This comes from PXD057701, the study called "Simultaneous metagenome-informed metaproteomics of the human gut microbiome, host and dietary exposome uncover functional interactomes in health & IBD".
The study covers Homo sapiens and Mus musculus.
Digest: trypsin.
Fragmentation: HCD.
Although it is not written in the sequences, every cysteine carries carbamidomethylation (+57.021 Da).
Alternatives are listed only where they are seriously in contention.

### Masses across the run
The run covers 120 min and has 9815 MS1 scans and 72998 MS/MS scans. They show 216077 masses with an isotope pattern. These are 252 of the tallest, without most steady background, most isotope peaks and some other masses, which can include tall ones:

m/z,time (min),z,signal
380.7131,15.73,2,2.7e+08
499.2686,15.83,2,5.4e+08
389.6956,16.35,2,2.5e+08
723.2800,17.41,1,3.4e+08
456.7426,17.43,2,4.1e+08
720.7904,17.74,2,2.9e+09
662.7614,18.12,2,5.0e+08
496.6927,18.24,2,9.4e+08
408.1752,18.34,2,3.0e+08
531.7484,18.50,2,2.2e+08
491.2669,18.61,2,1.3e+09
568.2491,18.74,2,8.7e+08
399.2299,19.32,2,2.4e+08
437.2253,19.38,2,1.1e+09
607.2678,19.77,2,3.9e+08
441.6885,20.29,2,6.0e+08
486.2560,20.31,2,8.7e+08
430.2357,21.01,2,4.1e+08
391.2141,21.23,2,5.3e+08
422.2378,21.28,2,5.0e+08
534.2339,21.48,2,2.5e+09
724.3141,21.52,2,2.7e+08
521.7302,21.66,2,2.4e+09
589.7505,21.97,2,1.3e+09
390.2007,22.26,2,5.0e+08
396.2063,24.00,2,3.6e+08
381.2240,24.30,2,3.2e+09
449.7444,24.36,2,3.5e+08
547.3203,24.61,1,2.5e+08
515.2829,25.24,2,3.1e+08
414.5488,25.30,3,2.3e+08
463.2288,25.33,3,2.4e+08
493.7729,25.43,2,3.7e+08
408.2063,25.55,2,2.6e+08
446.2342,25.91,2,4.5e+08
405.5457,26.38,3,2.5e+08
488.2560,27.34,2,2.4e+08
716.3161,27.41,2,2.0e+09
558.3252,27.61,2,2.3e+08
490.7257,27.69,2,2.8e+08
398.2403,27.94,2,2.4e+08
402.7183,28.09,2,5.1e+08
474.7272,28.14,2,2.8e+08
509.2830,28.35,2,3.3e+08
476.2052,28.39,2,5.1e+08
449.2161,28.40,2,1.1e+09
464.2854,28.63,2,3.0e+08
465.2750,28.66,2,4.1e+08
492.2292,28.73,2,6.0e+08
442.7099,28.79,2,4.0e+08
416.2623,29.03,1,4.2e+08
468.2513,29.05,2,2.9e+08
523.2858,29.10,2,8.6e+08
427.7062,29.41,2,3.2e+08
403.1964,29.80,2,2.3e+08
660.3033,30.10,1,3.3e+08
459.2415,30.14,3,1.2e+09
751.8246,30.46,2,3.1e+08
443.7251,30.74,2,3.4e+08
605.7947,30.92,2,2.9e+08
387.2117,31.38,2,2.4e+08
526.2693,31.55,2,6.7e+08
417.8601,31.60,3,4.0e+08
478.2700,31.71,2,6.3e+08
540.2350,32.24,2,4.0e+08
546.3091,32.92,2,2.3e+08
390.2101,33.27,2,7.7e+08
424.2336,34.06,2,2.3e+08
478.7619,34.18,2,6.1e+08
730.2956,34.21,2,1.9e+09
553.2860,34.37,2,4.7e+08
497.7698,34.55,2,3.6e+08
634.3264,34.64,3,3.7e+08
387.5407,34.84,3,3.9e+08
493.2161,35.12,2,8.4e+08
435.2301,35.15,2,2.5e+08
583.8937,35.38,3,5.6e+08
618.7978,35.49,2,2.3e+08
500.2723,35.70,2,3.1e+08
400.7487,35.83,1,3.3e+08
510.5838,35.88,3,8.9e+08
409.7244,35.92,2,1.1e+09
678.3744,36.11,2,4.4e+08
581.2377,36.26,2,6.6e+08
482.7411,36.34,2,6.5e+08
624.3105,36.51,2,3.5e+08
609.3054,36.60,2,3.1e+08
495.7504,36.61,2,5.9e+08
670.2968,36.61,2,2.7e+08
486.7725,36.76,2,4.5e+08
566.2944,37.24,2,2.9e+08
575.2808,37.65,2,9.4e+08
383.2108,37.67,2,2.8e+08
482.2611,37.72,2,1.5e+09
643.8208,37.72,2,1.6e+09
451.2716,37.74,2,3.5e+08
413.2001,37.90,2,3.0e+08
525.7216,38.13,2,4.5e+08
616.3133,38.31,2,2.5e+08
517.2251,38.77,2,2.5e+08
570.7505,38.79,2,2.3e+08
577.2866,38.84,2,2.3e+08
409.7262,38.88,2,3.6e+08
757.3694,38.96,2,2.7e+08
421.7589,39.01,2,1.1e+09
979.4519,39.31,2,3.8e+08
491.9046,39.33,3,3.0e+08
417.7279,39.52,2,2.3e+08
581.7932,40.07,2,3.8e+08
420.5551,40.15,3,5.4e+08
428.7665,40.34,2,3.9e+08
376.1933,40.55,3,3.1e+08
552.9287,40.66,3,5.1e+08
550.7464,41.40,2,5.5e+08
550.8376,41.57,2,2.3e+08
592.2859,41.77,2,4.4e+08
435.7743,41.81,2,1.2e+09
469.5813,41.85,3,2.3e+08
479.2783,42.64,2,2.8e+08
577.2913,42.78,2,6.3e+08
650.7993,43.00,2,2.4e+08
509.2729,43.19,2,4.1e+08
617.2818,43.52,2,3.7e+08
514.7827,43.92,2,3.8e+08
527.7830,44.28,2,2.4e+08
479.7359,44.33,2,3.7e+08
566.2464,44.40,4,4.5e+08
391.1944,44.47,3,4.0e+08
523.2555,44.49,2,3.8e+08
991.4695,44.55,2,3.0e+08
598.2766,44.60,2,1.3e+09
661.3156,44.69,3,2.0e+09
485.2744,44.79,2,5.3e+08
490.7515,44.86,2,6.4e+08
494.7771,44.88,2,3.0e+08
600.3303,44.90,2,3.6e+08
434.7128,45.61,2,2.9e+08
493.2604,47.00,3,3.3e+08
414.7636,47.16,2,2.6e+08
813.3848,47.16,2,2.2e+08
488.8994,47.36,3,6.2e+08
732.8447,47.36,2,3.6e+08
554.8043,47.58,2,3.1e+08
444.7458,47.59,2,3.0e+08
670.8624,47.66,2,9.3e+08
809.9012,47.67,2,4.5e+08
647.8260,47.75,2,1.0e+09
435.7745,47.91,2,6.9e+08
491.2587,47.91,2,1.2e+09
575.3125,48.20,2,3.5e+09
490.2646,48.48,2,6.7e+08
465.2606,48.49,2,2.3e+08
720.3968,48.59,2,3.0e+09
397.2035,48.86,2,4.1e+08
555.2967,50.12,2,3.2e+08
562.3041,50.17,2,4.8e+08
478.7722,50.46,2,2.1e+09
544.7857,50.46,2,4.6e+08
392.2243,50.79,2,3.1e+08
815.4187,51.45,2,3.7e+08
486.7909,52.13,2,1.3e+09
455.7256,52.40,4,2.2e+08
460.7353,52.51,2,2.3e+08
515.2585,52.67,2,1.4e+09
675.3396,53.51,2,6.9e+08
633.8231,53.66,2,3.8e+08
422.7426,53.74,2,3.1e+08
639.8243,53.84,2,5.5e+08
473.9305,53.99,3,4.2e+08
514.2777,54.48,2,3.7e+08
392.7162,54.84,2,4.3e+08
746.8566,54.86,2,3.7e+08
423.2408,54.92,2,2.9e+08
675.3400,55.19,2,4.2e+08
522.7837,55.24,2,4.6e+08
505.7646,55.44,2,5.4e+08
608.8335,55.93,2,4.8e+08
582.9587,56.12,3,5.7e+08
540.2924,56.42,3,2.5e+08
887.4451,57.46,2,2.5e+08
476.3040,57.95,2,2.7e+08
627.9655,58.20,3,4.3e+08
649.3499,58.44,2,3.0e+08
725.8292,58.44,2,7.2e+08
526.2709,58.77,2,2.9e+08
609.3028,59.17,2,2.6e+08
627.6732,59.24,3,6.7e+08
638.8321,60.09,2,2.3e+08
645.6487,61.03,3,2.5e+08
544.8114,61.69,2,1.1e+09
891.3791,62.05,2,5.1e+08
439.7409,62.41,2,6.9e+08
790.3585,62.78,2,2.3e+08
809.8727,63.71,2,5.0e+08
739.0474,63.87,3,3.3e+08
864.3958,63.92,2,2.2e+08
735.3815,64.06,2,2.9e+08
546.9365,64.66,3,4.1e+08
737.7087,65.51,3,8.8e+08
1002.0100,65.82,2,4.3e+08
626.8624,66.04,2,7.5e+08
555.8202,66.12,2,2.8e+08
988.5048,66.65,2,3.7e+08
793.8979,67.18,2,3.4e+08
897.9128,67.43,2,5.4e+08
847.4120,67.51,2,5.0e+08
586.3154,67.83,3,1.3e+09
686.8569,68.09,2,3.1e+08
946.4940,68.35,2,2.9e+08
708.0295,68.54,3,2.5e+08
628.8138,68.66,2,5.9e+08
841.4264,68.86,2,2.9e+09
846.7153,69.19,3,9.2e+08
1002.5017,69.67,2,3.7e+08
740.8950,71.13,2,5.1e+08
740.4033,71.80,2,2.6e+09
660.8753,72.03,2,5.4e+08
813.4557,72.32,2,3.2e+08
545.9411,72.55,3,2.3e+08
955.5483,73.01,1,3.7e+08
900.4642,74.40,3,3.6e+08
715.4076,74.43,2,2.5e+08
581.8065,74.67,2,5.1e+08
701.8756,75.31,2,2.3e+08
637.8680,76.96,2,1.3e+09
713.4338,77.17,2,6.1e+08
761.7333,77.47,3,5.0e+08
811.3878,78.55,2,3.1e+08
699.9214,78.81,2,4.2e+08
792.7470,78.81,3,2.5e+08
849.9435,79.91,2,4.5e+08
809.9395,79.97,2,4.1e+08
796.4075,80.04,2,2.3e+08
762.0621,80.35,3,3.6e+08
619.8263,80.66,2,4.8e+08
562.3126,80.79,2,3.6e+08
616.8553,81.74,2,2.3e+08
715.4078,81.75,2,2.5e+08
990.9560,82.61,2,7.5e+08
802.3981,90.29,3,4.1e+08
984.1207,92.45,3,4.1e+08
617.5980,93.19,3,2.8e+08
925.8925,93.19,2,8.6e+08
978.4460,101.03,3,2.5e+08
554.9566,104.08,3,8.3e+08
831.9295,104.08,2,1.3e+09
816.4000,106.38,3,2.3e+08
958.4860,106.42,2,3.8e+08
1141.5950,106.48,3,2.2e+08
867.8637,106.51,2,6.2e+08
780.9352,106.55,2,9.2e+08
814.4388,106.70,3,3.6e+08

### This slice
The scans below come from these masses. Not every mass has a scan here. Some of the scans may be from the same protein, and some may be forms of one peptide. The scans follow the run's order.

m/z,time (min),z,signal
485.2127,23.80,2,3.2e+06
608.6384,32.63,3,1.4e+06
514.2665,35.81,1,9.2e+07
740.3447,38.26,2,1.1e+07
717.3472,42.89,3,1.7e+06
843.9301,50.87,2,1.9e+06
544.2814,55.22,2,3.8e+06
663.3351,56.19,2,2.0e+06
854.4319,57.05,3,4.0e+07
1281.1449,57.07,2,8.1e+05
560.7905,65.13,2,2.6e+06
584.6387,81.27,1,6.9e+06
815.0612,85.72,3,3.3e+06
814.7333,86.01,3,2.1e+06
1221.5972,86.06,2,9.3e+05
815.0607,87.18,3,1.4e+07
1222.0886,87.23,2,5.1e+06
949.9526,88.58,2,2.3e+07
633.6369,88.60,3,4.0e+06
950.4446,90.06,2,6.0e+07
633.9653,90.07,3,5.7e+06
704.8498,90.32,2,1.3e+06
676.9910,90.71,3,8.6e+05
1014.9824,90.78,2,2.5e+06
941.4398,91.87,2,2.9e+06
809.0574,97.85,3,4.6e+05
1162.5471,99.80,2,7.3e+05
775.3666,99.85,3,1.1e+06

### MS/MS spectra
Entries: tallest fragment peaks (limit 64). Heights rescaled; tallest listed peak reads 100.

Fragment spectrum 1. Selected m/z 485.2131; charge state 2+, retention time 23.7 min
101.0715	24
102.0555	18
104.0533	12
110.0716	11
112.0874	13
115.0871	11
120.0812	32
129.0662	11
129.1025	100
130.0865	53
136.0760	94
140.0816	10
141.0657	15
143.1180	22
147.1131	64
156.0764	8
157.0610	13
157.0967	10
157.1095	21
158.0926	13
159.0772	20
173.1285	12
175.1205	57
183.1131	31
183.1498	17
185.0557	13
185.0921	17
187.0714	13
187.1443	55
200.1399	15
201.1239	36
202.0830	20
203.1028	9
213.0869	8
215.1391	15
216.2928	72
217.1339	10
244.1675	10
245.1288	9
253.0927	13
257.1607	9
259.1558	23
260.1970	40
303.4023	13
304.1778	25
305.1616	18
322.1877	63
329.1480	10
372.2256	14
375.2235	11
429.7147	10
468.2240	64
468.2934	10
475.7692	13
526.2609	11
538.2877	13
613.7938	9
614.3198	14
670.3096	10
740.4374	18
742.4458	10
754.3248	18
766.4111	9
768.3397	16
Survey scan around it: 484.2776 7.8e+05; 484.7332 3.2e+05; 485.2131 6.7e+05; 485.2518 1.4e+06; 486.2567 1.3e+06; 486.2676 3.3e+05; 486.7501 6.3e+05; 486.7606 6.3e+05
Sequence: SNDDYDLK - 0.98
Fragment ions: 129.1025 (y1-H2O) | 130.0865 (y1-NH3) | 136.0760 (immonium Y) | 147.1131 (y1) | 185.0557 (b2-NH3) | 202.0830 (b2) | 260.1970 (y2) | 375.2235 (y3) | 538.2877 (y4) | 768.3397 (y6)

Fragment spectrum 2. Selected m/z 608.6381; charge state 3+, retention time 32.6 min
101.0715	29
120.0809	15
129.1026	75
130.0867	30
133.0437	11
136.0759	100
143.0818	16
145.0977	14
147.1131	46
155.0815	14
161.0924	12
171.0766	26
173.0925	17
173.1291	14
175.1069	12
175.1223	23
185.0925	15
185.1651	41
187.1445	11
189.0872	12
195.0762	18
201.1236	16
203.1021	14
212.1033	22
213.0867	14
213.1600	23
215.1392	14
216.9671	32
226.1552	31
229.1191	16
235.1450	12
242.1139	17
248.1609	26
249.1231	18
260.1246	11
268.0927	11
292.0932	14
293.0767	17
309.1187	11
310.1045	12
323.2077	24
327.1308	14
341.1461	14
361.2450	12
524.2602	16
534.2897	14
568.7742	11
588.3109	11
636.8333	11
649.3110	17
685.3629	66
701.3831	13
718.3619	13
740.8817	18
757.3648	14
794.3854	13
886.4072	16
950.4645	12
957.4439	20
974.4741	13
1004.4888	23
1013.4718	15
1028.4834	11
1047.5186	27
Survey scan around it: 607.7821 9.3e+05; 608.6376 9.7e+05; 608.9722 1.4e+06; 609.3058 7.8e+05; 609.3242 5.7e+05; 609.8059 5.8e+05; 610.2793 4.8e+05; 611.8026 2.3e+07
Sequence: NPDQPPKPGMIDSATQK - 0.99
Fragment ions: 101.0715 (immonium Q) | 129.1026 (y1-H2O) | 130.0867 (y1-NH3) | 147.1131 (y1) | 195.0762 (b2-NH3) | 212.1033 (b2) | 242.1139 (int SAT-H2O) | 260.1246 (int SAT) | 309.1187 (b3-H2O) | 310.1045 (b3-NH3) | 323.2077 (int PPK) | 327.1308 (b3) | 341.1461 (int PDQ) | 524.2602 (y10++) | 534.2897 (y5) | 588.3109 (y11++) | 636.8333 (y12++) | 649.3110 (y6) | 685.3629 (y13++) | 740.8817 (y14-NH3++) | 950.4645 (y9) | 1047.5186 (y10)

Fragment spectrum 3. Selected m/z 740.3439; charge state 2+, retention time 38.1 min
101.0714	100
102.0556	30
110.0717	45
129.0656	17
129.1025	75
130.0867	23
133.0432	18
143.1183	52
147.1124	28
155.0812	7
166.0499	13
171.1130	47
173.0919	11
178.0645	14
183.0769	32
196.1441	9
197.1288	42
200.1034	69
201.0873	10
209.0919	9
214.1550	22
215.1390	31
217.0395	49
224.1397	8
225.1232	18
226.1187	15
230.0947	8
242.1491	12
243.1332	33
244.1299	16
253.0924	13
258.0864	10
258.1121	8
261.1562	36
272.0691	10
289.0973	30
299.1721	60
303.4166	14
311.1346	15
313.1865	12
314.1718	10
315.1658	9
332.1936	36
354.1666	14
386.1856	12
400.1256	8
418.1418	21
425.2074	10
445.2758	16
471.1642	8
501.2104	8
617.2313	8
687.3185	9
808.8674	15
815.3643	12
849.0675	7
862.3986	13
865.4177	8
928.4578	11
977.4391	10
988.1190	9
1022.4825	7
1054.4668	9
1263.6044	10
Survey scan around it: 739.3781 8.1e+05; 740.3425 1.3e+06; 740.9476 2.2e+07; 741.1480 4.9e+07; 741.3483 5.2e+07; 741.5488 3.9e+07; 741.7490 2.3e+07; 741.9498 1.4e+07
Sequence: DTTGKDCQEIANK - 0.90
Fragment ions: 101.0714 (immonium Q) | 102.0556 (immonium E) | 129.1025 (y1-H2O) | 130.0867 (y1-NH3) | 133.0432 (immonium C(cam)) | 147.1124 (y1) | 244.1299 (y2-NH3) | 261.1562 (y2) | 315.1658 (y3-NH3) | 332.1936 (y3) | 445.2758 (y4) | 862.3986 (y7) | 977.4391 (y8) | 1263.6044 (y11)

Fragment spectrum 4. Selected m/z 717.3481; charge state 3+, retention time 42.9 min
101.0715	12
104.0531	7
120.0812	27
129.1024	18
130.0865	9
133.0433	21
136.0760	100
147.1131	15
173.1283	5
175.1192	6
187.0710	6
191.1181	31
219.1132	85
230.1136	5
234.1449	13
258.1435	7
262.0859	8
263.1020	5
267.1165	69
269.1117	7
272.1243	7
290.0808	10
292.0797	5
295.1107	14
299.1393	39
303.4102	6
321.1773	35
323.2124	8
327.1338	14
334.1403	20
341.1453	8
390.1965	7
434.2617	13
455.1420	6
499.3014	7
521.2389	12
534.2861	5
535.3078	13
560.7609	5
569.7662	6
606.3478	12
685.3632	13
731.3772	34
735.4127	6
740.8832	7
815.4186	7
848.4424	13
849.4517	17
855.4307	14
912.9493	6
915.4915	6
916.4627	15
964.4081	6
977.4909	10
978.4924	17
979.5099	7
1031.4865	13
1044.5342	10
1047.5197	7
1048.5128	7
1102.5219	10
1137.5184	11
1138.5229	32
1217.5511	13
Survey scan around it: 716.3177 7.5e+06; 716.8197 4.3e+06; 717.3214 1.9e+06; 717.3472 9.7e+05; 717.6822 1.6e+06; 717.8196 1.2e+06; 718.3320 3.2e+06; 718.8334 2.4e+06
Compared with scan 2, the neutral mass is about 326.13 Da heavier. The peaks in common include that scan's y1, y5, y10 and y13++.
Sequence: YYNPDQPPKPGMIDSATQK - 0.90
Fragment ions: 101.0715 (immonium Q) | 104.0531 (immonium M) | 129.1024 (y1-H2O) | 130.0865 (y1-NH3) | 136.0760 (immonium Y) | 147.1131 (y1) | 258.1435 (y2-NH3) | 299.1393 (a2) | 327.1338 (b2) | 341.1453 (int PDQ) | 534.2861 (y5) | 685.3632 (y13++) | 740.8832 (y14-NH3++) | 855.4307 (y16++) | 1047.5197 (y10)

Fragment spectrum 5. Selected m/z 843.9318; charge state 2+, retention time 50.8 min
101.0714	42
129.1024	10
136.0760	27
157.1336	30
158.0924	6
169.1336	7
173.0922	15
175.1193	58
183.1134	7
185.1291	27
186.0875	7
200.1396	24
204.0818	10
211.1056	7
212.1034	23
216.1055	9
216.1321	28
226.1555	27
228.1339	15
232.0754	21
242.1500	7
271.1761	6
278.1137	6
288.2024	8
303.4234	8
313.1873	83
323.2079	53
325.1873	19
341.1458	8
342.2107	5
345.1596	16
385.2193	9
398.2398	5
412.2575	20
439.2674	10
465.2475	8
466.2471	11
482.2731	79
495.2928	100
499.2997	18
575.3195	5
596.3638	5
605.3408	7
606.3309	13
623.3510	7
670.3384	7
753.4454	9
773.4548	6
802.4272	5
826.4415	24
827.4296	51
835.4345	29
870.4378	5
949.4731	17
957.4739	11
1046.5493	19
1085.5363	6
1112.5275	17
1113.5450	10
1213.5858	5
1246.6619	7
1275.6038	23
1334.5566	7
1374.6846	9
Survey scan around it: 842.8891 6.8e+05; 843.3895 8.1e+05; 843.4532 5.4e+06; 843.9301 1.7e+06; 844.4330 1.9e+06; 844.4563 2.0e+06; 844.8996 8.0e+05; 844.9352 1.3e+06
Sequence: AIQVYYNPDQPPKPG - 0.99
Fragment ions: 101.0714 (immonium Q) | 136.0760 (immonium Y) | 157.1336 (a2) | 173.0922 (y2) | 185.1291 (b2) | 313.1873 (b3) | 323.2079 (int PPK) | 341.1458 (int PDQ) | 398.2398 (y4) | 412.2575 (b4) | 495.2928 (y5) | 575.3195 (b5) | 606.3309 (y6-NH3) | 623.3510 (y6) | 835.4345 (y8) | 949.4731 (b8) | 1112.5275 (y10) | 1275.6038 (y11) | 1374.6846 (y12)

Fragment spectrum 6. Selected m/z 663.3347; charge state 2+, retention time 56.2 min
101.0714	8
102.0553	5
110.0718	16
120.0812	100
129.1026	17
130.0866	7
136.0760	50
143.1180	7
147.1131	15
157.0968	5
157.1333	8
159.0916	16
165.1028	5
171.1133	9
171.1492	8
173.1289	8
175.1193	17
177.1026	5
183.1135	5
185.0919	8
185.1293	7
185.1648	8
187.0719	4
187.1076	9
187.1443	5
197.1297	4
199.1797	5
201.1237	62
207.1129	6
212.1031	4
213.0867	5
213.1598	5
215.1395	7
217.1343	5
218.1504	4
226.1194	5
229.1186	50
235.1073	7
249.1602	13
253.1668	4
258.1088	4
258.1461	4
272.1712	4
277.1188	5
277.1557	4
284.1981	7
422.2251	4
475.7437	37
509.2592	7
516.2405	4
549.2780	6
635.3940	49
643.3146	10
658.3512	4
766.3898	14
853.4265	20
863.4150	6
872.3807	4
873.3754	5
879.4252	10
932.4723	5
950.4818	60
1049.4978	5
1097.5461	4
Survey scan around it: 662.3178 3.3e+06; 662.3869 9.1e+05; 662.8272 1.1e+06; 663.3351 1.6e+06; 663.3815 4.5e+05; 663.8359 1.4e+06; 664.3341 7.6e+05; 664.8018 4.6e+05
Sequence: DLFPSGSLSSSTK - 0.99
Fragment ions: 120.0812 (immonium F) | 129.1026 (y1-H2O) | 130.0866 (y1-NH3) | 147.1131 (y1) | 157.0968 (int PS-CO) | 185.0919 (int PS) | 201.1237 (a2) | 229.1186 (b2) | 258.1461 (int GSL) | 422.2251 (y4) | 475.7437 (y10++) | 509.2592 (y5) | 549.2780 (y11++) | 766.3898 (y8) | 853.4265 (y9) | 932.4723 (y10-H2O) | 950.4818 (y10) | 1097.5461 (y11)

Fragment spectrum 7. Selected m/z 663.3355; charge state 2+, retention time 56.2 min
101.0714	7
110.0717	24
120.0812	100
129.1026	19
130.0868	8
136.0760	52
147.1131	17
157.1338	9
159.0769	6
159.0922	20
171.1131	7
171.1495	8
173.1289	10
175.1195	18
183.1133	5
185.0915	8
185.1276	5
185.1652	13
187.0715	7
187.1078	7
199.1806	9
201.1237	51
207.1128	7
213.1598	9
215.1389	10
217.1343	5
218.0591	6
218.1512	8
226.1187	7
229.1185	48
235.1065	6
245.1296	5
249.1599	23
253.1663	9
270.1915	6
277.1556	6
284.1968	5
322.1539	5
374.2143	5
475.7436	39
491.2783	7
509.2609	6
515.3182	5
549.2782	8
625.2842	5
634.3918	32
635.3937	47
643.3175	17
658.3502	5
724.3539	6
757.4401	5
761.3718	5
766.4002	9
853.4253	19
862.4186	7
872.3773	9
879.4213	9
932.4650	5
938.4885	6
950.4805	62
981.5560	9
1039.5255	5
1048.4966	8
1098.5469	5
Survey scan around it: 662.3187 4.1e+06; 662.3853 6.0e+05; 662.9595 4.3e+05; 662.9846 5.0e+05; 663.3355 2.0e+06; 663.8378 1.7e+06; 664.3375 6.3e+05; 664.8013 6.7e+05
Same precursor as scan 6 and at about the same time. Shared peaks include scan 6's b2, y1, y5, y8, y9, y10, y10++ and y11++.
Sequence: DLFPSGSLSSSTK - 0.99
Fragment ions: 120.0812 (immonium F) | 129.1026 (y1-H2O) | 130.0868 (y1-NH3) | 147.1131 (y1) | 185.0915 (int PS) | 201.1237 (a2) | 217.1343 (int FP-CO) | 229.1185 (b2) | 245.1296 (int FP) | 475.7436 (y10++) | 509.2609 (y5) | 549.2782 (y11++) | 766.4002 (y8) | 853.4253 (y9) | 932.4650 (y10-H2O) | 950.4805 (y10)

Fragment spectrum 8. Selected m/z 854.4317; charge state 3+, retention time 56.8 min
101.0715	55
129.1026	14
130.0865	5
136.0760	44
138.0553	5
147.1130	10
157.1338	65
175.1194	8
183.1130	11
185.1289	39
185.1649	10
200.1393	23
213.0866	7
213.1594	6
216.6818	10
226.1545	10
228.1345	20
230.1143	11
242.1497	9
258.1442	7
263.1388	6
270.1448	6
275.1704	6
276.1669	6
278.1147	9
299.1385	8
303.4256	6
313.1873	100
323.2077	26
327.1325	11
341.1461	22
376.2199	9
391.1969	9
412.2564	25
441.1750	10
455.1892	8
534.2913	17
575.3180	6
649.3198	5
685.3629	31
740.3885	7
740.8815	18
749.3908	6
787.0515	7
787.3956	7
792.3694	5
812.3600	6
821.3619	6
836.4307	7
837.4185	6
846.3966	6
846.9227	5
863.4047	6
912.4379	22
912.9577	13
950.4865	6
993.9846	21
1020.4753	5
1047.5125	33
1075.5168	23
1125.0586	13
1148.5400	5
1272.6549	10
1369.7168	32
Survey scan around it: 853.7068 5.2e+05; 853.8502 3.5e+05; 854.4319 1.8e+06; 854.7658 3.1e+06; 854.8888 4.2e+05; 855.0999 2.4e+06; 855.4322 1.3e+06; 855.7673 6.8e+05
Compared with scan 4, the neutral mass is about 411.25 Da heavier. Recurring here: scan 4's y1, y5, y10 and y13++.
Sequence: AIQVYYNPDQPPKPGMIDSATQK - 0.99
Fragment ions: 101.0715 (immonium Q) | 129.1026 (y1-H2O) | 130.0865 (y1-NH3) | 136.0760 (immonium Y) | 147.1130 (y1) | 157.1338 (a2) | 185.1289 (b2) | 200.1393 (int QV-CO) | 213.0866 (int PD) | 226.1545 (int PK) | 228.1345 (int QV) | 230.1143 (int TQ) | 242.1497 (int IQ) | 258.1442 (y2-NH3) | 263.1388 (int VY) | 275.1704 (y2) | 278.1147 (int YN) | 299.1385 (int YY-CO) | 313.1873 (b3) | 323.2077 (int PPK) | 327.1325 (int YY) | 341.1461 (int PDQ) | 376.2199 (y3) | 391.1969 (int QVY) | 412.2564 (b4) | 441.1750 (int YYN) | 455.1892 (int NPDQ) | 534.2913 (y5) | 575.3180 (b5) | 649.3198 (y6) | 685.3629 (y13++) | 740.3885 (y14-H2O++) | 740.8815 (y14-NH3++) | 749.3908 (y14++) | 846.9227 (y16-NH3++) | 993.9846 (y18++) | 1047.5125 (y10) | 1075.5168 (y19++) | 1125.0586 (y20++) | 1272.6549 (y12) | 1369.7168 (y13)

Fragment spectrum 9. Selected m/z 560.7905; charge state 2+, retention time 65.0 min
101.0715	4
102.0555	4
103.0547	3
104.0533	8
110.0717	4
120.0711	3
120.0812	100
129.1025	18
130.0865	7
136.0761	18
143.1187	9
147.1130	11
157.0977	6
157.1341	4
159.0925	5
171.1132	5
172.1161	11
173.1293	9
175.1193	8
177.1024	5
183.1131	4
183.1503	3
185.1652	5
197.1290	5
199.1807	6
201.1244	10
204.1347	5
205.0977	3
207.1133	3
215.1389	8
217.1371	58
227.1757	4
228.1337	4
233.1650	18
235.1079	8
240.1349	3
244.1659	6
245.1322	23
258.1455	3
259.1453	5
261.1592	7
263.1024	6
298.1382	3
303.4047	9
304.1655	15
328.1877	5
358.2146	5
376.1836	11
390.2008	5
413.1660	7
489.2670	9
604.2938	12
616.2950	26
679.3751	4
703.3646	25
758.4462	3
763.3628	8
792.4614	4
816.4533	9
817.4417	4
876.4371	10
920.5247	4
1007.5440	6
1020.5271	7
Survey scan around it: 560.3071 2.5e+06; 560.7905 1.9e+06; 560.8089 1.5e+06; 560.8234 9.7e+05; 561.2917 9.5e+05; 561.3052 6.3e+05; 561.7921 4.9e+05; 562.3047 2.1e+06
Sequence: MILFPEADGK - 0.99
Fragment ions: 102.0555 (immonium E) | 104.0533 (immonium M) | 120.0812 (immonium F) | 129.1025 (y1-H2O) | 130.0865 (y1-NH3) | 147.1130 (y1) | 199.1807 (int IL-CO) | 204.1347 (y2) | 217.1371 (a2) | 227.1757 (int IL) | 233.1650 (int LF-CO) | 245.1322 (b2) | 261.1592 (int LF) | 298.1382 (int PEA) | 358.2146 (b3) | 390.2008 (y4) | 413.1660 (int PEAD) | 616.2950 (y6) | 763.3628 (y7)

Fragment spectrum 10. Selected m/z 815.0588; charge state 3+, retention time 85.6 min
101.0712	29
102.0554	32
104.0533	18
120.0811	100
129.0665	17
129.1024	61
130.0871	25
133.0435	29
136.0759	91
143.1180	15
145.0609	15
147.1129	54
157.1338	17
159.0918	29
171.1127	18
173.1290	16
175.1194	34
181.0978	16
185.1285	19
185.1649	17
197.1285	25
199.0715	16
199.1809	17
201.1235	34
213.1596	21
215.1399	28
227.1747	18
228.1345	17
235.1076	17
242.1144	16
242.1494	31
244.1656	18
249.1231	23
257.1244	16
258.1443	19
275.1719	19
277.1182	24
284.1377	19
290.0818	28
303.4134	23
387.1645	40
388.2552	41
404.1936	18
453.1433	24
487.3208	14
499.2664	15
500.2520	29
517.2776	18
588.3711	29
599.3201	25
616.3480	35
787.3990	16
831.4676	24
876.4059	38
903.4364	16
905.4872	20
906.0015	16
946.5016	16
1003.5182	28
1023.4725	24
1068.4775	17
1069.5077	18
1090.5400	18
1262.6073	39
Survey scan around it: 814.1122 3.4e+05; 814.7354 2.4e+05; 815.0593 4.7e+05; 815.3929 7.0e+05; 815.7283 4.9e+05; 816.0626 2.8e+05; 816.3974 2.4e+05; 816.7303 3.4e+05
Sequence: QQFLVYCEIDGSGN[Deamidated]GWTVLQK - 0.99
Fragment ions: 101.0712 (a1) | 102.0554 (immonium E) | 120.0811 (immonium F) | 129.1024 (y1-H2O) | 130.0871 (y1-NH3) | 133.0435 (immonium C(cam)) | 136.0759 (immonium Y) | 145.0609 (int GS) | 147.1129 (y1) | 159.0918 (immonium W) | 173.1290 (int TV-CO) | 185.1649 (int LV-CO) | 201.1235 (int TV) | 213.1596 (int LV) | 242.1494 (int LQ) | 244.1656 (y4++) | 257.1244 (b2) | 258.1443 (y2-NH3) | 275.1719 (y2) | 290.0818 (int CE) | 387.1645 (b3-NH3) | 388.2552 (y3) | 404.1936 (b3) | 453.1433 (int YCE) | 487.3208 (y4) | 499.2664 (b4-H2O) | 500.2520 (b4-NH3) | 517.2776 (b4) | 588.3711 (y5) | 599.3201 (b5-NH3) | 616.3480 (b5) | 831.4676 (y7) | 946.5016 (y8) | 1003.5182 (y9) | 1068.4775 (b8) | 1090.5400 (y10) | 1262.6073 (y12)

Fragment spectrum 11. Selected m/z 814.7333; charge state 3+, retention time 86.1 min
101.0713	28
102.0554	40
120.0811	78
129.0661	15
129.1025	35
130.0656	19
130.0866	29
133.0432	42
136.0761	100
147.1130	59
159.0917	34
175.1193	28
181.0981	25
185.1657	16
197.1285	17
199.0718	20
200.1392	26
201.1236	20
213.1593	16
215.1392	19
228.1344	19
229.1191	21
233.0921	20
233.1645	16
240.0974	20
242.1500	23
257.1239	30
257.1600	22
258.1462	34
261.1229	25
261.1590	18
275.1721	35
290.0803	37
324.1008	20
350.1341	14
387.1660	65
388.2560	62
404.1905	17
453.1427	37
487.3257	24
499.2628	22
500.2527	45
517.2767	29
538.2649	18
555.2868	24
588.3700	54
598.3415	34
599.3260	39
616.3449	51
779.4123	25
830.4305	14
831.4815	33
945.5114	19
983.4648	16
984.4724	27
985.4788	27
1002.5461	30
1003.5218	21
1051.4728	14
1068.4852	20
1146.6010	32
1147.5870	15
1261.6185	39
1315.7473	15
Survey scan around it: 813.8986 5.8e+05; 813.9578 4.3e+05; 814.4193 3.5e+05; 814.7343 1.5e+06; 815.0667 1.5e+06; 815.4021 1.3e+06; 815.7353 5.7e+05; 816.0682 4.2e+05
Relative to scan 10, this peptide measures about 0.98 Da lighter. Shared peaks include scan 10's b5, b8, y1, y2, y3, y4, y5 and y7. Shifted by that mass: scan 10's y8 to 945.5114, y9 to 1002.5461, y12 to 1261.6185.
Sequence: QQFLVYCEIDGSGNGWTVLQK - 0.99
Fragment ions: 101.0713 (a1) | 102.0554 (immonium E) | 120.0811 (immonium F) | 129.1025 (y1-H2O) | 130.0866 (y1-NH3) | 133.0432 (immonium C(cam)) | 136.0761 (immonium Y) | 147.1130 (y1) | 159.0917 (immonium W) | 185.1657 (int LV-CO) | 201.1236 (int TV) | 213.1593 (int LV) | 229.1191 (int ID) | 233.1645 (int FL-CO) | 240.0974 (b2-NH3) | 242.1500 (int LQ) | 257.1239 (b2) | 257.1600 (y2-H2O) | 258.1462 (y2-NH3) | 261.1590 (int FL) | 275.1721 (y2) | 290.0803 (int CE) | 324.1008 (int YC) | 387.1660 (b3-NH3) | 388.2560 (y3) | 404.1905 (b3) | 453.1427 (int YCE) | 487.3257 (y4) | 499.2628 (b4-H2O) | 500.2527 (b4-NH3) | 517.2767 (b4) | 588.3700 (y5) | 598.3415 (b5-H2O) | 599.3260 (b5-NH3) | 616.3449 (b5) | 779.4123 (b6) | 831.4815 (y7) | 945.5114 (y8) | 1002.5461 (y9) | 1051.4728 (b8-NH3) | 1068.4852 (b8) | 1146.6010 (y11) | 1261.6185 (y12)

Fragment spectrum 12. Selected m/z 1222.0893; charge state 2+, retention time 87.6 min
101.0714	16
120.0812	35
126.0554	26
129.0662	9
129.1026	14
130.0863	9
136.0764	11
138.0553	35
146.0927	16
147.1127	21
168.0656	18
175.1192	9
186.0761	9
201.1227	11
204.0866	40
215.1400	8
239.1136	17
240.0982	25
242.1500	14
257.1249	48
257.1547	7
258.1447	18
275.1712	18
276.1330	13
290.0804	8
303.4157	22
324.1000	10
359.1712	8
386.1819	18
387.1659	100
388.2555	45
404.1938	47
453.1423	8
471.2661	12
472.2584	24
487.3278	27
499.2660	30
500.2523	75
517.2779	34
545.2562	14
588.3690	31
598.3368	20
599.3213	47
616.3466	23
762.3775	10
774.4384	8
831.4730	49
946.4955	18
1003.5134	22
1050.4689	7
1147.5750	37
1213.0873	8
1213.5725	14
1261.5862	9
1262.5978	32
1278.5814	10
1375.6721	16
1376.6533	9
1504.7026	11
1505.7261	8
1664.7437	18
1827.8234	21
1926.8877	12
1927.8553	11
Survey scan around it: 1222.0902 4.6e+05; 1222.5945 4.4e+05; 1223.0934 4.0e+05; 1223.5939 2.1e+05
Same neutral mass as scan 10, at another charge, but 2 min later. Shared peaks include scan 10's y2, y3, y4, y5, y7, y8, y9 and y12.
Sequence: QQFLVYCEIDGSGN[Deamidated]GWTVLQK - 0.99
Fragment ions: 101.0714 (a1) | 120.0812 (immonium F) | 129.1026 (y1-H2O) | 130.0863 (y1-NH3) | 136.0764 (immonium Y) | 147.1127 (y1) | 201.1227 (int TV) | 239.1136 (b2-H2O) | 240.0982 (b2-NH3) | 242.1500 (int LQ) | 257.1249 (b2) | 258.1447 (y2-NH3) | 275.1712 (y2) | 276.1330 (int QF) | 290.0804 (int CE) | 324.1000 (int YC) | 386.1819 (b3-H2O) | 387.1659 (b3-NH3) | 388.2555 (y3) | 404.1938 (b3) | 453.1423 (int YCE) | 487.3278 (y4) | 499.2660 (b4-H2O) | 500.2523 (b4-NH3) | 517.2779 (b4) | 588.3690 (y5) | 598.3368 (b5-H2O) | 599.3213 (b5-NH3) | 616.3466 (b5) | 762.3775 (b6-NH3) | 774.4384 (y6) | 831.4730 (y7) | 946.4955 (y8) | 1003.5134 (y9) | 1050.4689 (b8-H2O) | 1147.5750 (y11) | 1213.0873 (precursor-H2O++) | 1213.5725 (precursor-NH3++) | 1262.5978 (y12) | 1278.5814 (b10-H2O) | 1375.6721 (y13) | 1504.7026 (y14) | 1664.7437 (y15) | 1827.8234 (y16) | 1926.8877 (y17)

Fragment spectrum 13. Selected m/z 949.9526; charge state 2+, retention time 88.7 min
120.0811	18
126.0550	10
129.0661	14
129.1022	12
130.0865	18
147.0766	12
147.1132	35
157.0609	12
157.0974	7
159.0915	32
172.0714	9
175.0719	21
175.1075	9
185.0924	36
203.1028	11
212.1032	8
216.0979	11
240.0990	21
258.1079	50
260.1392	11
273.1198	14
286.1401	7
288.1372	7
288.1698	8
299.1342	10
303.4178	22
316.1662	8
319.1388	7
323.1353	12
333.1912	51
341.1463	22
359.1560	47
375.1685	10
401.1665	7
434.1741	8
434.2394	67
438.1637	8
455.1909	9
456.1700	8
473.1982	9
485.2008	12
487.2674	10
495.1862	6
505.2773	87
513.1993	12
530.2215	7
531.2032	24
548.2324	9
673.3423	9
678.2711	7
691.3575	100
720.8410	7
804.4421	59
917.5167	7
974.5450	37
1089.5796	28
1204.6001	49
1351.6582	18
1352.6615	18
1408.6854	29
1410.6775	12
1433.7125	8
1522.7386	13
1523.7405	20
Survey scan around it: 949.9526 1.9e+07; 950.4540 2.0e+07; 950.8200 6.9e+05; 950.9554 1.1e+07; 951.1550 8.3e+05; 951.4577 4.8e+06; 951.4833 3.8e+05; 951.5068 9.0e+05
Sequence: SSTTNGFDDGIIWATWK - 0.99
Fragment ions: 120.0811 (immonium F) | 129.1022 (y1-H2O) | 130.0865 (y1-NH3) | 147.0766 (a2) | 147.1132 (y1) | 157.0609 (b2-H2O) | 159.0915 (immonium W) | 172.0714 (int NG) | 175.0719 (b2) | 175.1075 (int TT-CO) | 185.0924 (int TT-H2O) | 203.1028 (int TT) | 216.0979 (int TN) | 258.1079 (b3-H2O) | 260.1392 (int TW-CO) | 273.1198 (int TNG) | 286.1401 (int DGI) | 288.1372 (int TW) | 316.1662 (y2-NH3) | 319.1388 (int NGF) | 333.1912 (y2) | 359.1560 (b4-H2O) | 401.1665 (int DDGI) | 434.2394 (y3) | 473.1982 (b5-H2O) | 487.2674 (y4-H2O) | 505.2773 (y4) | 530.2215 (b6-H2O) | 531.2032 (b6-NH3) | 548.2324 (b6) | 673.3423 (y5-H2O) | 678.2711 (b7-NH3) | 691.3575 (y5) | 804.4421 (y6) | 917.5167 (y7) | 974.5450 (y8) | 1089.5796 (y9) | 1204.6001 (y10) | 1351.6582 (y11) | 1352.6615 (y11 isotope) | 1408.6854 (y12) | 1522.7386 (y13) | 1523.7405 (y13 isotope)

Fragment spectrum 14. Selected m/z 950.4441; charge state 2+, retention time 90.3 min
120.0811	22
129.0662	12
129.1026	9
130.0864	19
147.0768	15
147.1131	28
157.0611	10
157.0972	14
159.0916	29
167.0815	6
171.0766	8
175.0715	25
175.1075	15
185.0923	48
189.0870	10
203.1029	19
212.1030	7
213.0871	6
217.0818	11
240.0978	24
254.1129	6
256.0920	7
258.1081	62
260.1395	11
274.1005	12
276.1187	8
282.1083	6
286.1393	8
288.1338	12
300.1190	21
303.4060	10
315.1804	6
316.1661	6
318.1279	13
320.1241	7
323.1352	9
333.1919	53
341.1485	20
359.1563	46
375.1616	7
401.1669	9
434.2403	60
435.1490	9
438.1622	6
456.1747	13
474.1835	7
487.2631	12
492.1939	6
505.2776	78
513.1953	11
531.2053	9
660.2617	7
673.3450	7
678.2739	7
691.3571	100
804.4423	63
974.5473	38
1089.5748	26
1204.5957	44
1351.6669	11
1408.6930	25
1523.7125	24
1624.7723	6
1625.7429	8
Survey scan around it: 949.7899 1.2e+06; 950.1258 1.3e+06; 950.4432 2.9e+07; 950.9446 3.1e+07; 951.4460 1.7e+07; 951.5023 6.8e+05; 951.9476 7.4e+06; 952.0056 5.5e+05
Compared with scan 13, the neutral mass is about 0.98 Da heavier. Shared peaks include scan 13's y4, y5, y6, y8, y9, y10, y11 and y12. Shifted by that mass: scan 13's y13 to 1523.7125.
Sequence: SSTTN[Deamidated]GFDDGIIWATWK - 0.99
Fragment ions: 120.0811 (immonium F) | 129.1026 (y1-H2O) | 130.0864 (y1-NH3) | 147.0768 (a2) | 147.1131 (y1) | 157.0611 (b2-H2O) | 159.0916 (immonium W) | 171.0766 (int ST-H2O) | 175.0715 (b2) | 175.1075 (int TT-CO) | 185.0923 (int TT-H2O) | 189.0870 (int ST) | 203.1029 (int TT) | 217.0818 (int TN[Deamidated]) | 258.1081 (b3-H2O) | 260.1395 (int TW-CO) | 276.1187 (b3) | 286.1393 (int DGI) | 288.1338 (int TW) | 300.1190 (int TTN[Deamidated]-H2O) | 315.1804 (y2-H2O) | 316.1661 (y2-NH3) | 318.1279 (int TTN[Deamidated]) | 320.1241 (int N[Deamidated]GF) | 333.1919 (y2) | 359.1563 (b4-H2O) | 401.1669 (int DDGI) | 434.2403 (y3) | 435.1490 (int N[Deamidated]GFD) | 474.1835 (b5-H2O) | 487.2631 (y4-H2O) | 492.1939 (b5) | 505.2776 (y4) | 531.2053 (b6-H2O) | 673.3450 (y5-H2O) | 678.2739 (b7-H2O) | 691.3571 (y5) | 804.4423 (y6) | 974.5473 (y8) | 1089.5748 (y9) | 1204.5957 (y10) | 1351.6669 (y11) | 1408.6930 (y12) | 1523.7125 (y13) | 1624.7723 (y14)

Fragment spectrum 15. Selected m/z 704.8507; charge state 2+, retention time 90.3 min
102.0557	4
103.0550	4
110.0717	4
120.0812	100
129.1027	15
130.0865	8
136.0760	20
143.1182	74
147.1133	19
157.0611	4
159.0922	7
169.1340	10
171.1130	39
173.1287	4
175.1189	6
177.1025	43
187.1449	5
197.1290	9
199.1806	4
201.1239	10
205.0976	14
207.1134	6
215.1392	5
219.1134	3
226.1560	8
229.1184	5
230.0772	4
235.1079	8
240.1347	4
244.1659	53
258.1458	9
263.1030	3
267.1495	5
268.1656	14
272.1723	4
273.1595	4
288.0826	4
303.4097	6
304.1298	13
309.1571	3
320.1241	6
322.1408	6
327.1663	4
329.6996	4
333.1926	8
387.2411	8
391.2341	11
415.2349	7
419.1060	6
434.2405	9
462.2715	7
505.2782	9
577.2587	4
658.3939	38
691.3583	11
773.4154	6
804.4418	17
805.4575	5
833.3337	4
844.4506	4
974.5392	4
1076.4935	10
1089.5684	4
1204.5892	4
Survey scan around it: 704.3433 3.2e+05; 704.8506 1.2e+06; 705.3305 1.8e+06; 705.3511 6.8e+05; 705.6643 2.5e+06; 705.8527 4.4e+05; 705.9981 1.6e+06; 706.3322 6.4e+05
Against scan 13, this peptide measures about 490.20 Da lighter. Shared peaks include that scan's y2, y3, y4, y5, y6, y8, y9 and y10.
Sequence: GFDDGIIWATWK - 0.99
Fragment ions: 120.0812 (immonium F) | 129.1027 (y1-H2O) | 130.0865 (y1-NH3) | 147.1133 (y1) | 159.0922 (immonium W) | 177.1025 (a2) | 205.0976 (b2) | 288.0826 (int DDG) | 320.1241 (b3) | 333.1926 (y2) | 434.2405 (y3) | 505.2782 (y4) | 691.3583 (y5) | 804.4418 (y6) | 974.5392 (y8) | 1089.5684 (y9) | 1204.5892 (y10)

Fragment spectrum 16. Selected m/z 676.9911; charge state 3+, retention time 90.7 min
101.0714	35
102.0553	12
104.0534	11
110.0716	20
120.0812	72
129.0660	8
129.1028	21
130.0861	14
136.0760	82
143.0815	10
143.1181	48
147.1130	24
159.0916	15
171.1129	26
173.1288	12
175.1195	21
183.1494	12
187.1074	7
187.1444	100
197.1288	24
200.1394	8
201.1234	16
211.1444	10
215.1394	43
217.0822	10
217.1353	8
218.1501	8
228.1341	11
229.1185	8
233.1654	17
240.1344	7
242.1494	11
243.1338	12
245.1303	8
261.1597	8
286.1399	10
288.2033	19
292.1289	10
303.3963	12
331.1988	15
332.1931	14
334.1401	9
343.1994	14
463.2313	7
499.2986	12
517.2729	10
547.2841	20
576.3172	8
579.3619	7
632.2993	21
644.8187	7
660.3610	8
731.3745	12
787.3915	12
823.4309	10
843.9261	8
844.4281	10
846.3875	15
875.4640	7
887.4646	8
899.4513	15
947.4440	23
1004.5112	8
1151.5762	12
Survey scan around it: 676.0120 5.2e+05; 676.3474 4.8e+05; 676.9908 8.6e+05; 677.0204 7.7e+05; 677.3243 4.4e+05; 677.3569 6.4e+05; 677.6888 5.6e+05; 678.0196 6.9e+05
Sequence: GIADFLSSYQTDVDNDLR - 0.99
Fragment ions: 101.0714 (immonium Q) | 120.0812 (immonium F) | 136.0760 (immonium Y) | 143.1181 (a2) | 171.1129 (b2) | 175.1195 (y1) | 242.1494 (b3) | 288.2033 (y2) | 334.1401 (int ADF) | 517.2729 (y4) | 632.2993 (y5) | 731.3745 (y6) | 846.3875 (y7) | 947.4440 (y8)

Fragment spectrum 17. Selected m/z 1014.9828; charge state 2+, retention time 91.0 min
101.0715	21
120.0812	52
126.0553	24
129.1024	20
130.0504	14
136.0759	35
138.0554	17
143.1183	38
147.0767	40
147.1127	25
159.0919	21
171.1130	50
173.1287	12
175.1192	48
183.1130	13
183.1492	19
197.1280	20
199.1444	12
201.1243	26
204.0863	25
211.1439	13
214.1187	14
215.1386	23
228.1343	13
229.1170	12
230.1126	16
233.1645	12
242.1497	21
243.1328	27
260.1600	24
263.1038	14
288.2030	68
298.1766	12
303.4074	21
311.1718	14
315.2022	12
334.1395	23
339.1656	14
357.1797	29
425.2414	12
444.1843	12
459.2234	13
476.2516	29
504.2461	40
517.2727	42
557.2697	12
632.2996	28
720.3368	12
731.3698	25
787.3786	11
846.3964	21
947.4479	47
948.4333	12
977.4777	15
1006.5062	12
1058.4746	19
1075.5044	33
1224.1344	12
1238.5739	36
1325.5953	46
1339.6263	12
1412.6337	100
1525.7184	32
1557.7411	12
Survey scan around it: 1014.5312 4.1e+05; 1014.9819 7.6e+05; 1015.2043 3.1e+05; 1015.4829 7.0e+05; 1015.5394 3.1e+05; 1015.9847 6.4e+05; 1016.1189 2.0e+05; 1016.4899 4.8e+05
The same neutral mass as scan 16, in a different charge state and at about the same time. The peaks in common include scan 16's b3, y1, y2, y4, y5, y6, y7 and y8.
Sequence: GIADFLSSYQTDVDNDLR - 0.99
Fragment ions: 101.0715 (immonium Q) | 120.0812 (immonium F) | 136.0759 (immonium Y) | 143.1183 (a2) | 171.1130 (b2) | 173.1287 (int LS-CO) | 175.1192 (y1) | 183.1130 (int LS-H2O) | 201.1243 (int LS) | 229.1170 (int DL) | 230.1126 (int QT) | 242.1497 (b3) | 263.1038 (int DF) | 288.2030 (y2) | 334.1395 (int ADF) | 339.1656 (b4-H2O) | 357.1797 (b4) | 476.2516 (a5) | 504.2461 (b5) | 517.2727 (y4) | 632.2996 (y5) | 731.3698 (y6) | 846.3964 (y7) | 947.4479 (y8) | 1058.4746 (y9-NH3) | 1075.5044 (y9) | 1238.5739 (y10) | 1325.5953 (y11) | 1412.6337 (y12) | 1525.7184 (y13)

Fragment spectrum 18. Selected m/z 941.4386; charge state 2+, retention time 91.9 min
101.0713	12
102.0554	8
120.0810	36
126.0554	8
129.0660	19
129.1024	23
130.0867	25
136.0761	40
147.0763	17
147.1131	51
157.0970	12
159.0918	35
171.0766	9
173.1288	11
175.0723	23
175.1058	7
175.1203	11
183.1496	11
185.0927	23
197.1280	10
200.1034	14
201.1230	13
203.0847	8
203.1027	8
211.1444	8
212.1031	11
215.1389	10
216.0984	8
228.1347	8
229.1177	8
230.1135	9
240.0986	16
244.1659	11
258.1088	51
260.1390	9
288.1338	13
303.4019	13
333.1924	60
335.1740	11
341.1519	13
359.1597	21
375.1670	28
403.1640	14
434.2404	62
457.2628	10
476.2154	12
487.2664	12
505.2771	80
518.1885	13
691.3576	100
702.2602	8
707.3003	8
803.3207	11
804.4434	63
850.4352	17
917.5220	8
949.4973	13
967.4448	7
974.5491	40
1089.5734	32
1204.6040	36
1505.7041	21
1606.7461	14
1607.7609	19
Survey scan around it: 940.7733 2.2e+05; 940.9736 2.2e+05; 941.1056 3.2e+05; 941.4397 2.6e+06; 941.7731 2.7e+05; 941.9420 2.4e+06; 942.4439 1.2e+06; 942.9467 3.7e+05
Relative to scan 13, the neutral mass is about 17.03 Da lighter. Shared peaks include that scan's y3, y4, y5, y6, y7, y8, y9 and y10. Moved by the same mass: scan 13's y13 to 1505.7041.
Sequence: SSTTN[Ammonia-loss]GFDDGIIWATWK - 0.70; else anything else - 0.30
Fragment ions: 120.0810 (immonium F) | 129.1024 (y1-H2O) | 130.0867 (y1-NH3) | 147.0763 (a2) | 147.1131 (y1) | 159.0918 (immonium W) | 175.0723 (b2) | 185.0927 (int TT-H2O) | 203.1027 (int TT) | 258.1088 (b3-H2O) | 260.1390 (int TW-CO) | 288.1338 (int TW) | 333.1924 (y2) | 359.1597 (b4-H2O) | 403.1640 (int TN[Ammonia-loss]GF) | 434.2404 (y3) | 487.2664 (y4-H2O) | 505.2771 (y4) | 691.3576 (y5) | 804.4434 (y6) | 917.5220 (y7) | 974.5491 (y8) | 1089.5734 (y9) | 1204.6040 (y10) | 1505.7041 (y13) | 1606.7461 (y14) | 1607.7609 (y14 isotope)

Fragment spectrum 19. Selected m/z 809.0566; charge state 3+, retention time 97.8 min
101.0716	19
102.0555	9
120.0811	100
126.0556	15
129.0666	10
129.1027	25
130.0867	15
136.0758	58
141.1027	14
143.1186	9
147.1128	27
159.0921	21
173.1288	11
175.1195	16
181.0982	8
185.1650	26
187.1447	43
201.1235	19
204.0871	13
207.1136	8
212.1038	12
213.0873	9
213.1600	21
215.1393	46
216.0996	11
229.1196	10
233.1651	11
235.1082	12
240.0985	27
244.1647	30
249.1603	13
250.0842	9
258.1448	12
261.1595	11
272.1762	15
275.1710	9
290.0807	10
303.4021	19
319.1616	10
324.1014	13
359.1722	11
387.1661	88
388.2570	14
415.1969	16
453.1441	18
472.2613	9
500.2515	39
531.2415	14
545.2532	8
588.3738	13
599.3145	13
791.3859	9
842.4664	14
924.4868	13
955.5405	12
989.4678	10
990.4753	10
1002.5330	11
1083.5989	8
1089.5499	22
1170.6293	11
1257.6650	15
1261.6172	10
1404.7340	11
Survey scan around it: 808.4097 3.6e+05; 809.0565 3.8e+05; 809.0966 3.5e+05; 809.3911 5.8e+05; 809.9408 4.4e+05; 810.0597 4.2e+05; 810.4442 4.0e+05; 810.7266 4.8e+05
Relative to scan 11, this peptide measures about 17.03 Da lighter. The peaks in common include that scan's y1, y2, y3, y5, y9 and y12. Moved by the same mass: scan 11's b2 to 240.0985, b3 to 387.1661, b4 to 500.2515, b5 to 599.3145.
Sequence: [Gln->pyro-Glu]-QQFLVYCEIDGSGNGWTVLQK - 0.99
Fragment ions: 101.0716 (immonium Q) | 102.0555 (immonium E) | 120.0811 (immonium F) | 129.1027 (y1-H2O) | 130.0867 (y1-NH3) | 136.0758 (immonium Y) | 147.1128 (y1) | 159.0921 (immonium W) | 173.1288 (int TV-CO) | 185.1650 (int LV-CO) | 201.1235 (int TV) | 212.1038 (a2) | 213.1600 (int LV) | 229.1196 (int ID) | 233.1651 (int FL-CO) | 240.0985 (b2) | 244.1647 (y4++) | 258.1448 (y2-NH3) | 261.1595 (int FL) | 275.1710 (y2) | 290.0807 (int CE) | 324.1014 (int YC) | 359.1722 (a3) | 387.1661 (b3) | 388.2570 (y3) | 453.1441 (int YCE) | 500.2515 (b4) | 588.3738 (y5) | 599.3145 (b5) | 1002.5330 (y9) | 1089.5499 (y10) | 1261.6172 (y12)
Further peaks fit a co-eluting peptide: TLFSSQIEELNLPK (2+), giving 215.1393 (b2) | 842.4664 (y7) | 955.5405 (y8) | 1083.5989 (y9) | 1170.6293 (y10) | 1257.6650 (y11) | 1404.7340 (y12)

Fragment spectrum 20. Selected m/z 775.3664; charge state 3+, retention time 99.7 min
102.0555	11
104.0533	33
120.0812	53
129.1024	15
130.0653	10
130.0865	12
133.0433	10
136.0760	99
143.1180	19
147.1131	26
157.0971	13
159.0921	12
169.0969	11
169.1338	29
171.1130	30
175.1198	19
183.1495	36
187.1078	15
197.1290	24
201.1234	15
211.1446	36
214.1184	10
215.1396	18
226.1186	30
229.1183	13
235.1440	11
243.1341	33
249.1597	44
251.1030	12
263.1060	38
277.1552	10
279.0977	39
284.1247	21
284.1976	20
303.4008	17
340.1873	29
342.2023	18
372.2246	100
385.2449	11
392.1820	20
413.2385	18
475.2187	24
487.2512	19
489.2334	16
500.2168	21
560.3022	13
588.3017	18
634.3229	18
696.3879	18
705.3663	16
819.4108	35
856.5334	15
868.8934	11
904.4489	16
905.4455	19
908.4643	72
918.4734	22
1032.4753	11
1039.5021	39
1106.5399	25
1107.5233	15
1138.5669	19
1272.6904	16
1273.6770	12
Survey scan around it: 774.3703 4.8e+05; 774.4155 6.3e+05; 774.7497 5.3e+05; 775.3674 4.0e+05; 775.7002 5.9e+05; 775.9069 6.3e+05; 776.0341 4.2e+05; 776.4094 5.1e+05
Sequence: YDLPVPLECMGMVNAFDPQK - 0.99
Fragment ions: 102.0555 (immonium E) | 104.0533 (immonium M) | 120.0812 (immonium F) | 129.1024 (y1-H2O) | 130.0865 (y1-NH3) | 133.0433 (immonium C(cam)) | 136.0760 (immonium Y) | 147.1131 (y1) | 251.1030 (a2) | 279.0977 (b2) | 340.1873 (int PLE) | 372.2246 (y3) | 392.1820 (b3) | 487.2512 (y4) | 489.2334 (b4) | 500.2168 (int PLEC) | 588.3017 (b5) | 634.3229 (y5) | 705.3663 (y6) | 819.4108 (y7) | 868.8934 (y15++) | 918.4734 (y8) | 1032.4753 (y9-NH3) | 1106.5399 (y10)

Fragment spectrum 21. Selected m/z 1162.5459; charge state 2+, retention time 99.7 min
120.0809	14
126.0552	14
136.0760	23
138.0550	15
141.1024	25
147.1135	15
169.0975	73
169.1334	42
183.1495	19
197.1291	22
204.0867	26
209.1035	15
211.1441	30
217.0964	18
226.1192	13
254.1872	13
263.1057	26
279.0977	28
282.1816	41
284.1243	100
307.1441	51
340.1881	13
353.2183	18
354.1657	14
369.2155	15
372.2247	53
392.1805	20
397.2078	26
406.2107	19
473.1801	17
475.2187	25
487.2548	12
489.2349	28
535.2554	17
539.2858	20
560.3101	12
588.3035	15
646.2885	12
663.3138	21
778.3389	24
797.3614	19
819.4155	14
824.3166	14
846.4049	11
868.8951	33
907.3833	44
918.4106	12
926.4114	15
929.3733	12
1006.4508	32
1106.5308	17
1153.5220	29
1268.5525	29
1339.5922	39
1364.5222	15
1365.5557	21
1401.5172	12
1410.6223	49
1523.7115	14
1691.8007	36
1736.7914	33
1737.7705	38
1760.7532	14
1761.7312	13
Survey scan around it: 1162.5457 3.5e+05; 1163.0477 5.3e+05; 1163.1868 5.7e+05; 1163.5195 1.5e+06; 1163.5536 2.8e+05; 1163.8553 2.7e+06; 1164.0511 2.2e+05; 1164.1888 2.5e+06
Same neutral mass as scan 20, in a different charge state and at about the same time. The peaks in common include scan 20's b3, b4, b5, y1, y3, y4, y10 and y15++.
Sequence: YDLPVPLECMGMVNAFDPQK - 0.90
Fragment ions: 120.0809 (immonium F) | 136.0760 (immonium Y) | 147.1135 (y1) | 279.0977 (b2) | 340.1881 (int PLE) | 372.2247 (y3) | 392.1805 (b3) | 487.2548 (y4) | 489.2349 (b4) | 560.3101 (a5) | 588.3035 (b5) | 868.8951 (y15++) | 1106.5308 (y10) | 1153.5220 (precursor-H2O++) | 1736.7914 (y15)

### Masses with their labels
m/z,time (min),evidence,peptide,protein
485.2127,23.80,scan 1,SNDDYDLK,Serpinb3c
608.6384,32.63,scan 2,NPDQPPKPGMIDSATQK,Fgg
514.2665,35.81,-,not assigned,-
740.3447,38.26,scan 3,DTTGKDCQEIANK,Fgg
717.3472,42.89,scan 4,YYNPDQPPKPGMIDSATQK,Fgg
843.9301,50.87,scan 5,AIQVYYNPDQPPKPG,Fgg
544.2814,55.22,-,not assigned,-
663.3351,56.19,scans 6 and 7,DLFPSGSLSSSTK,Serpinb3c
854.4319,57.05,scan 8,AIQVYYNPDQPPKPGMIDSATQK,Fgg
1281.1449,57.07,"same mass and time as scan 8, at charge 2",AIQVYYNPDQPPKPGMIDSATQK,Fgg
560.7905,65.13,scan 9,MILFPEADGK,Serpinb3c
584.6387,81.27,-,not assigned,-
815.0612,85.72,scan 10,QQFLVYCEIDGSGN[Deamidated]GWTVLQK,Fgg
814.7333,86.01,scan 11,QQFLVYCEIDGSGNGWTVLQK,Fgg
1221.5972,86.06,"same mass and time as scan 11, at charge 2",QQFLVYCEIDGSGNGWTVLQK,Fgg
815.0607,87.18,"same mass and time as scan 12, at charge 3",QQFLVYCEIDGSGN[Deamidated]GWTVLQK,Fgg
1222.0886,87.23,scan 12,QQFLVYCEIDGSGN[Deamidated]GWTVLQK,Fgg
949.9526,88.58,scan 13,SSTTNGFDDGIIWATWK,Fgg
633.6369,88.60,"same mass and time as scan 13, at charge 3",SSTTNGFDDGIIWATWK,Fgg
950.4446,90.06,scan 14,SSTTN[Deamidated]GFDDGIIWATWK,Fgg
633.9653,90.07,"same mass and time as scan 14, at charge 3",SSTTN[Deamidated]GFDDGIIWATWK,Fgg
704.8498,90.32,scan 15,GFDDGIIWATWK,Fgg
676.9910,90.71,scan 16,GIADFLSSYQTDVDNDLR,Fgg
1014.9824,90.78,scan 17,GIADFLSSYQTDVDNDLR,Fgg
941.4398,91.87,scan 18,SSTTN[Ammonia-loss]GFDDGIIWATWK (uncertain),"Fgg, if the peptide is right"
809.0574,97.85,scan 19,[Gln->pyro-Glu]-QQFLVYCEIDGSGNGWTVLQK,Fgg
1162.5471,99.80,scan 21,YDLPVPLECMGMVNAFDPQK,Serpinb3c
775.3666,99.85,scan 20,YDLPVPLECMGMVNAFDPQK,Serpinb3c

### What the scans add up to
- Scans 1, 6, 7, 9, 20 and 21: 4 peptides of Serpin B10 (Serpinb3c, A2RSF9, Mus musculus). These scans cover residues 1-10, 92-99, 158-170 and 290-309 of its 386 residues.
- Scans 2, 3, 4, 5, 8, 10, 11, 12, 13, 14, 15, 16, 17 and 19: 9 peptides of Fibrinogen gamma chain (Fgg, Q8VCM7, Mus musculus). These scans cover residues 49-66, 88-110, 172-184, 201-221 and 382-398 of its 436 residues. Scan 18 may belong here too.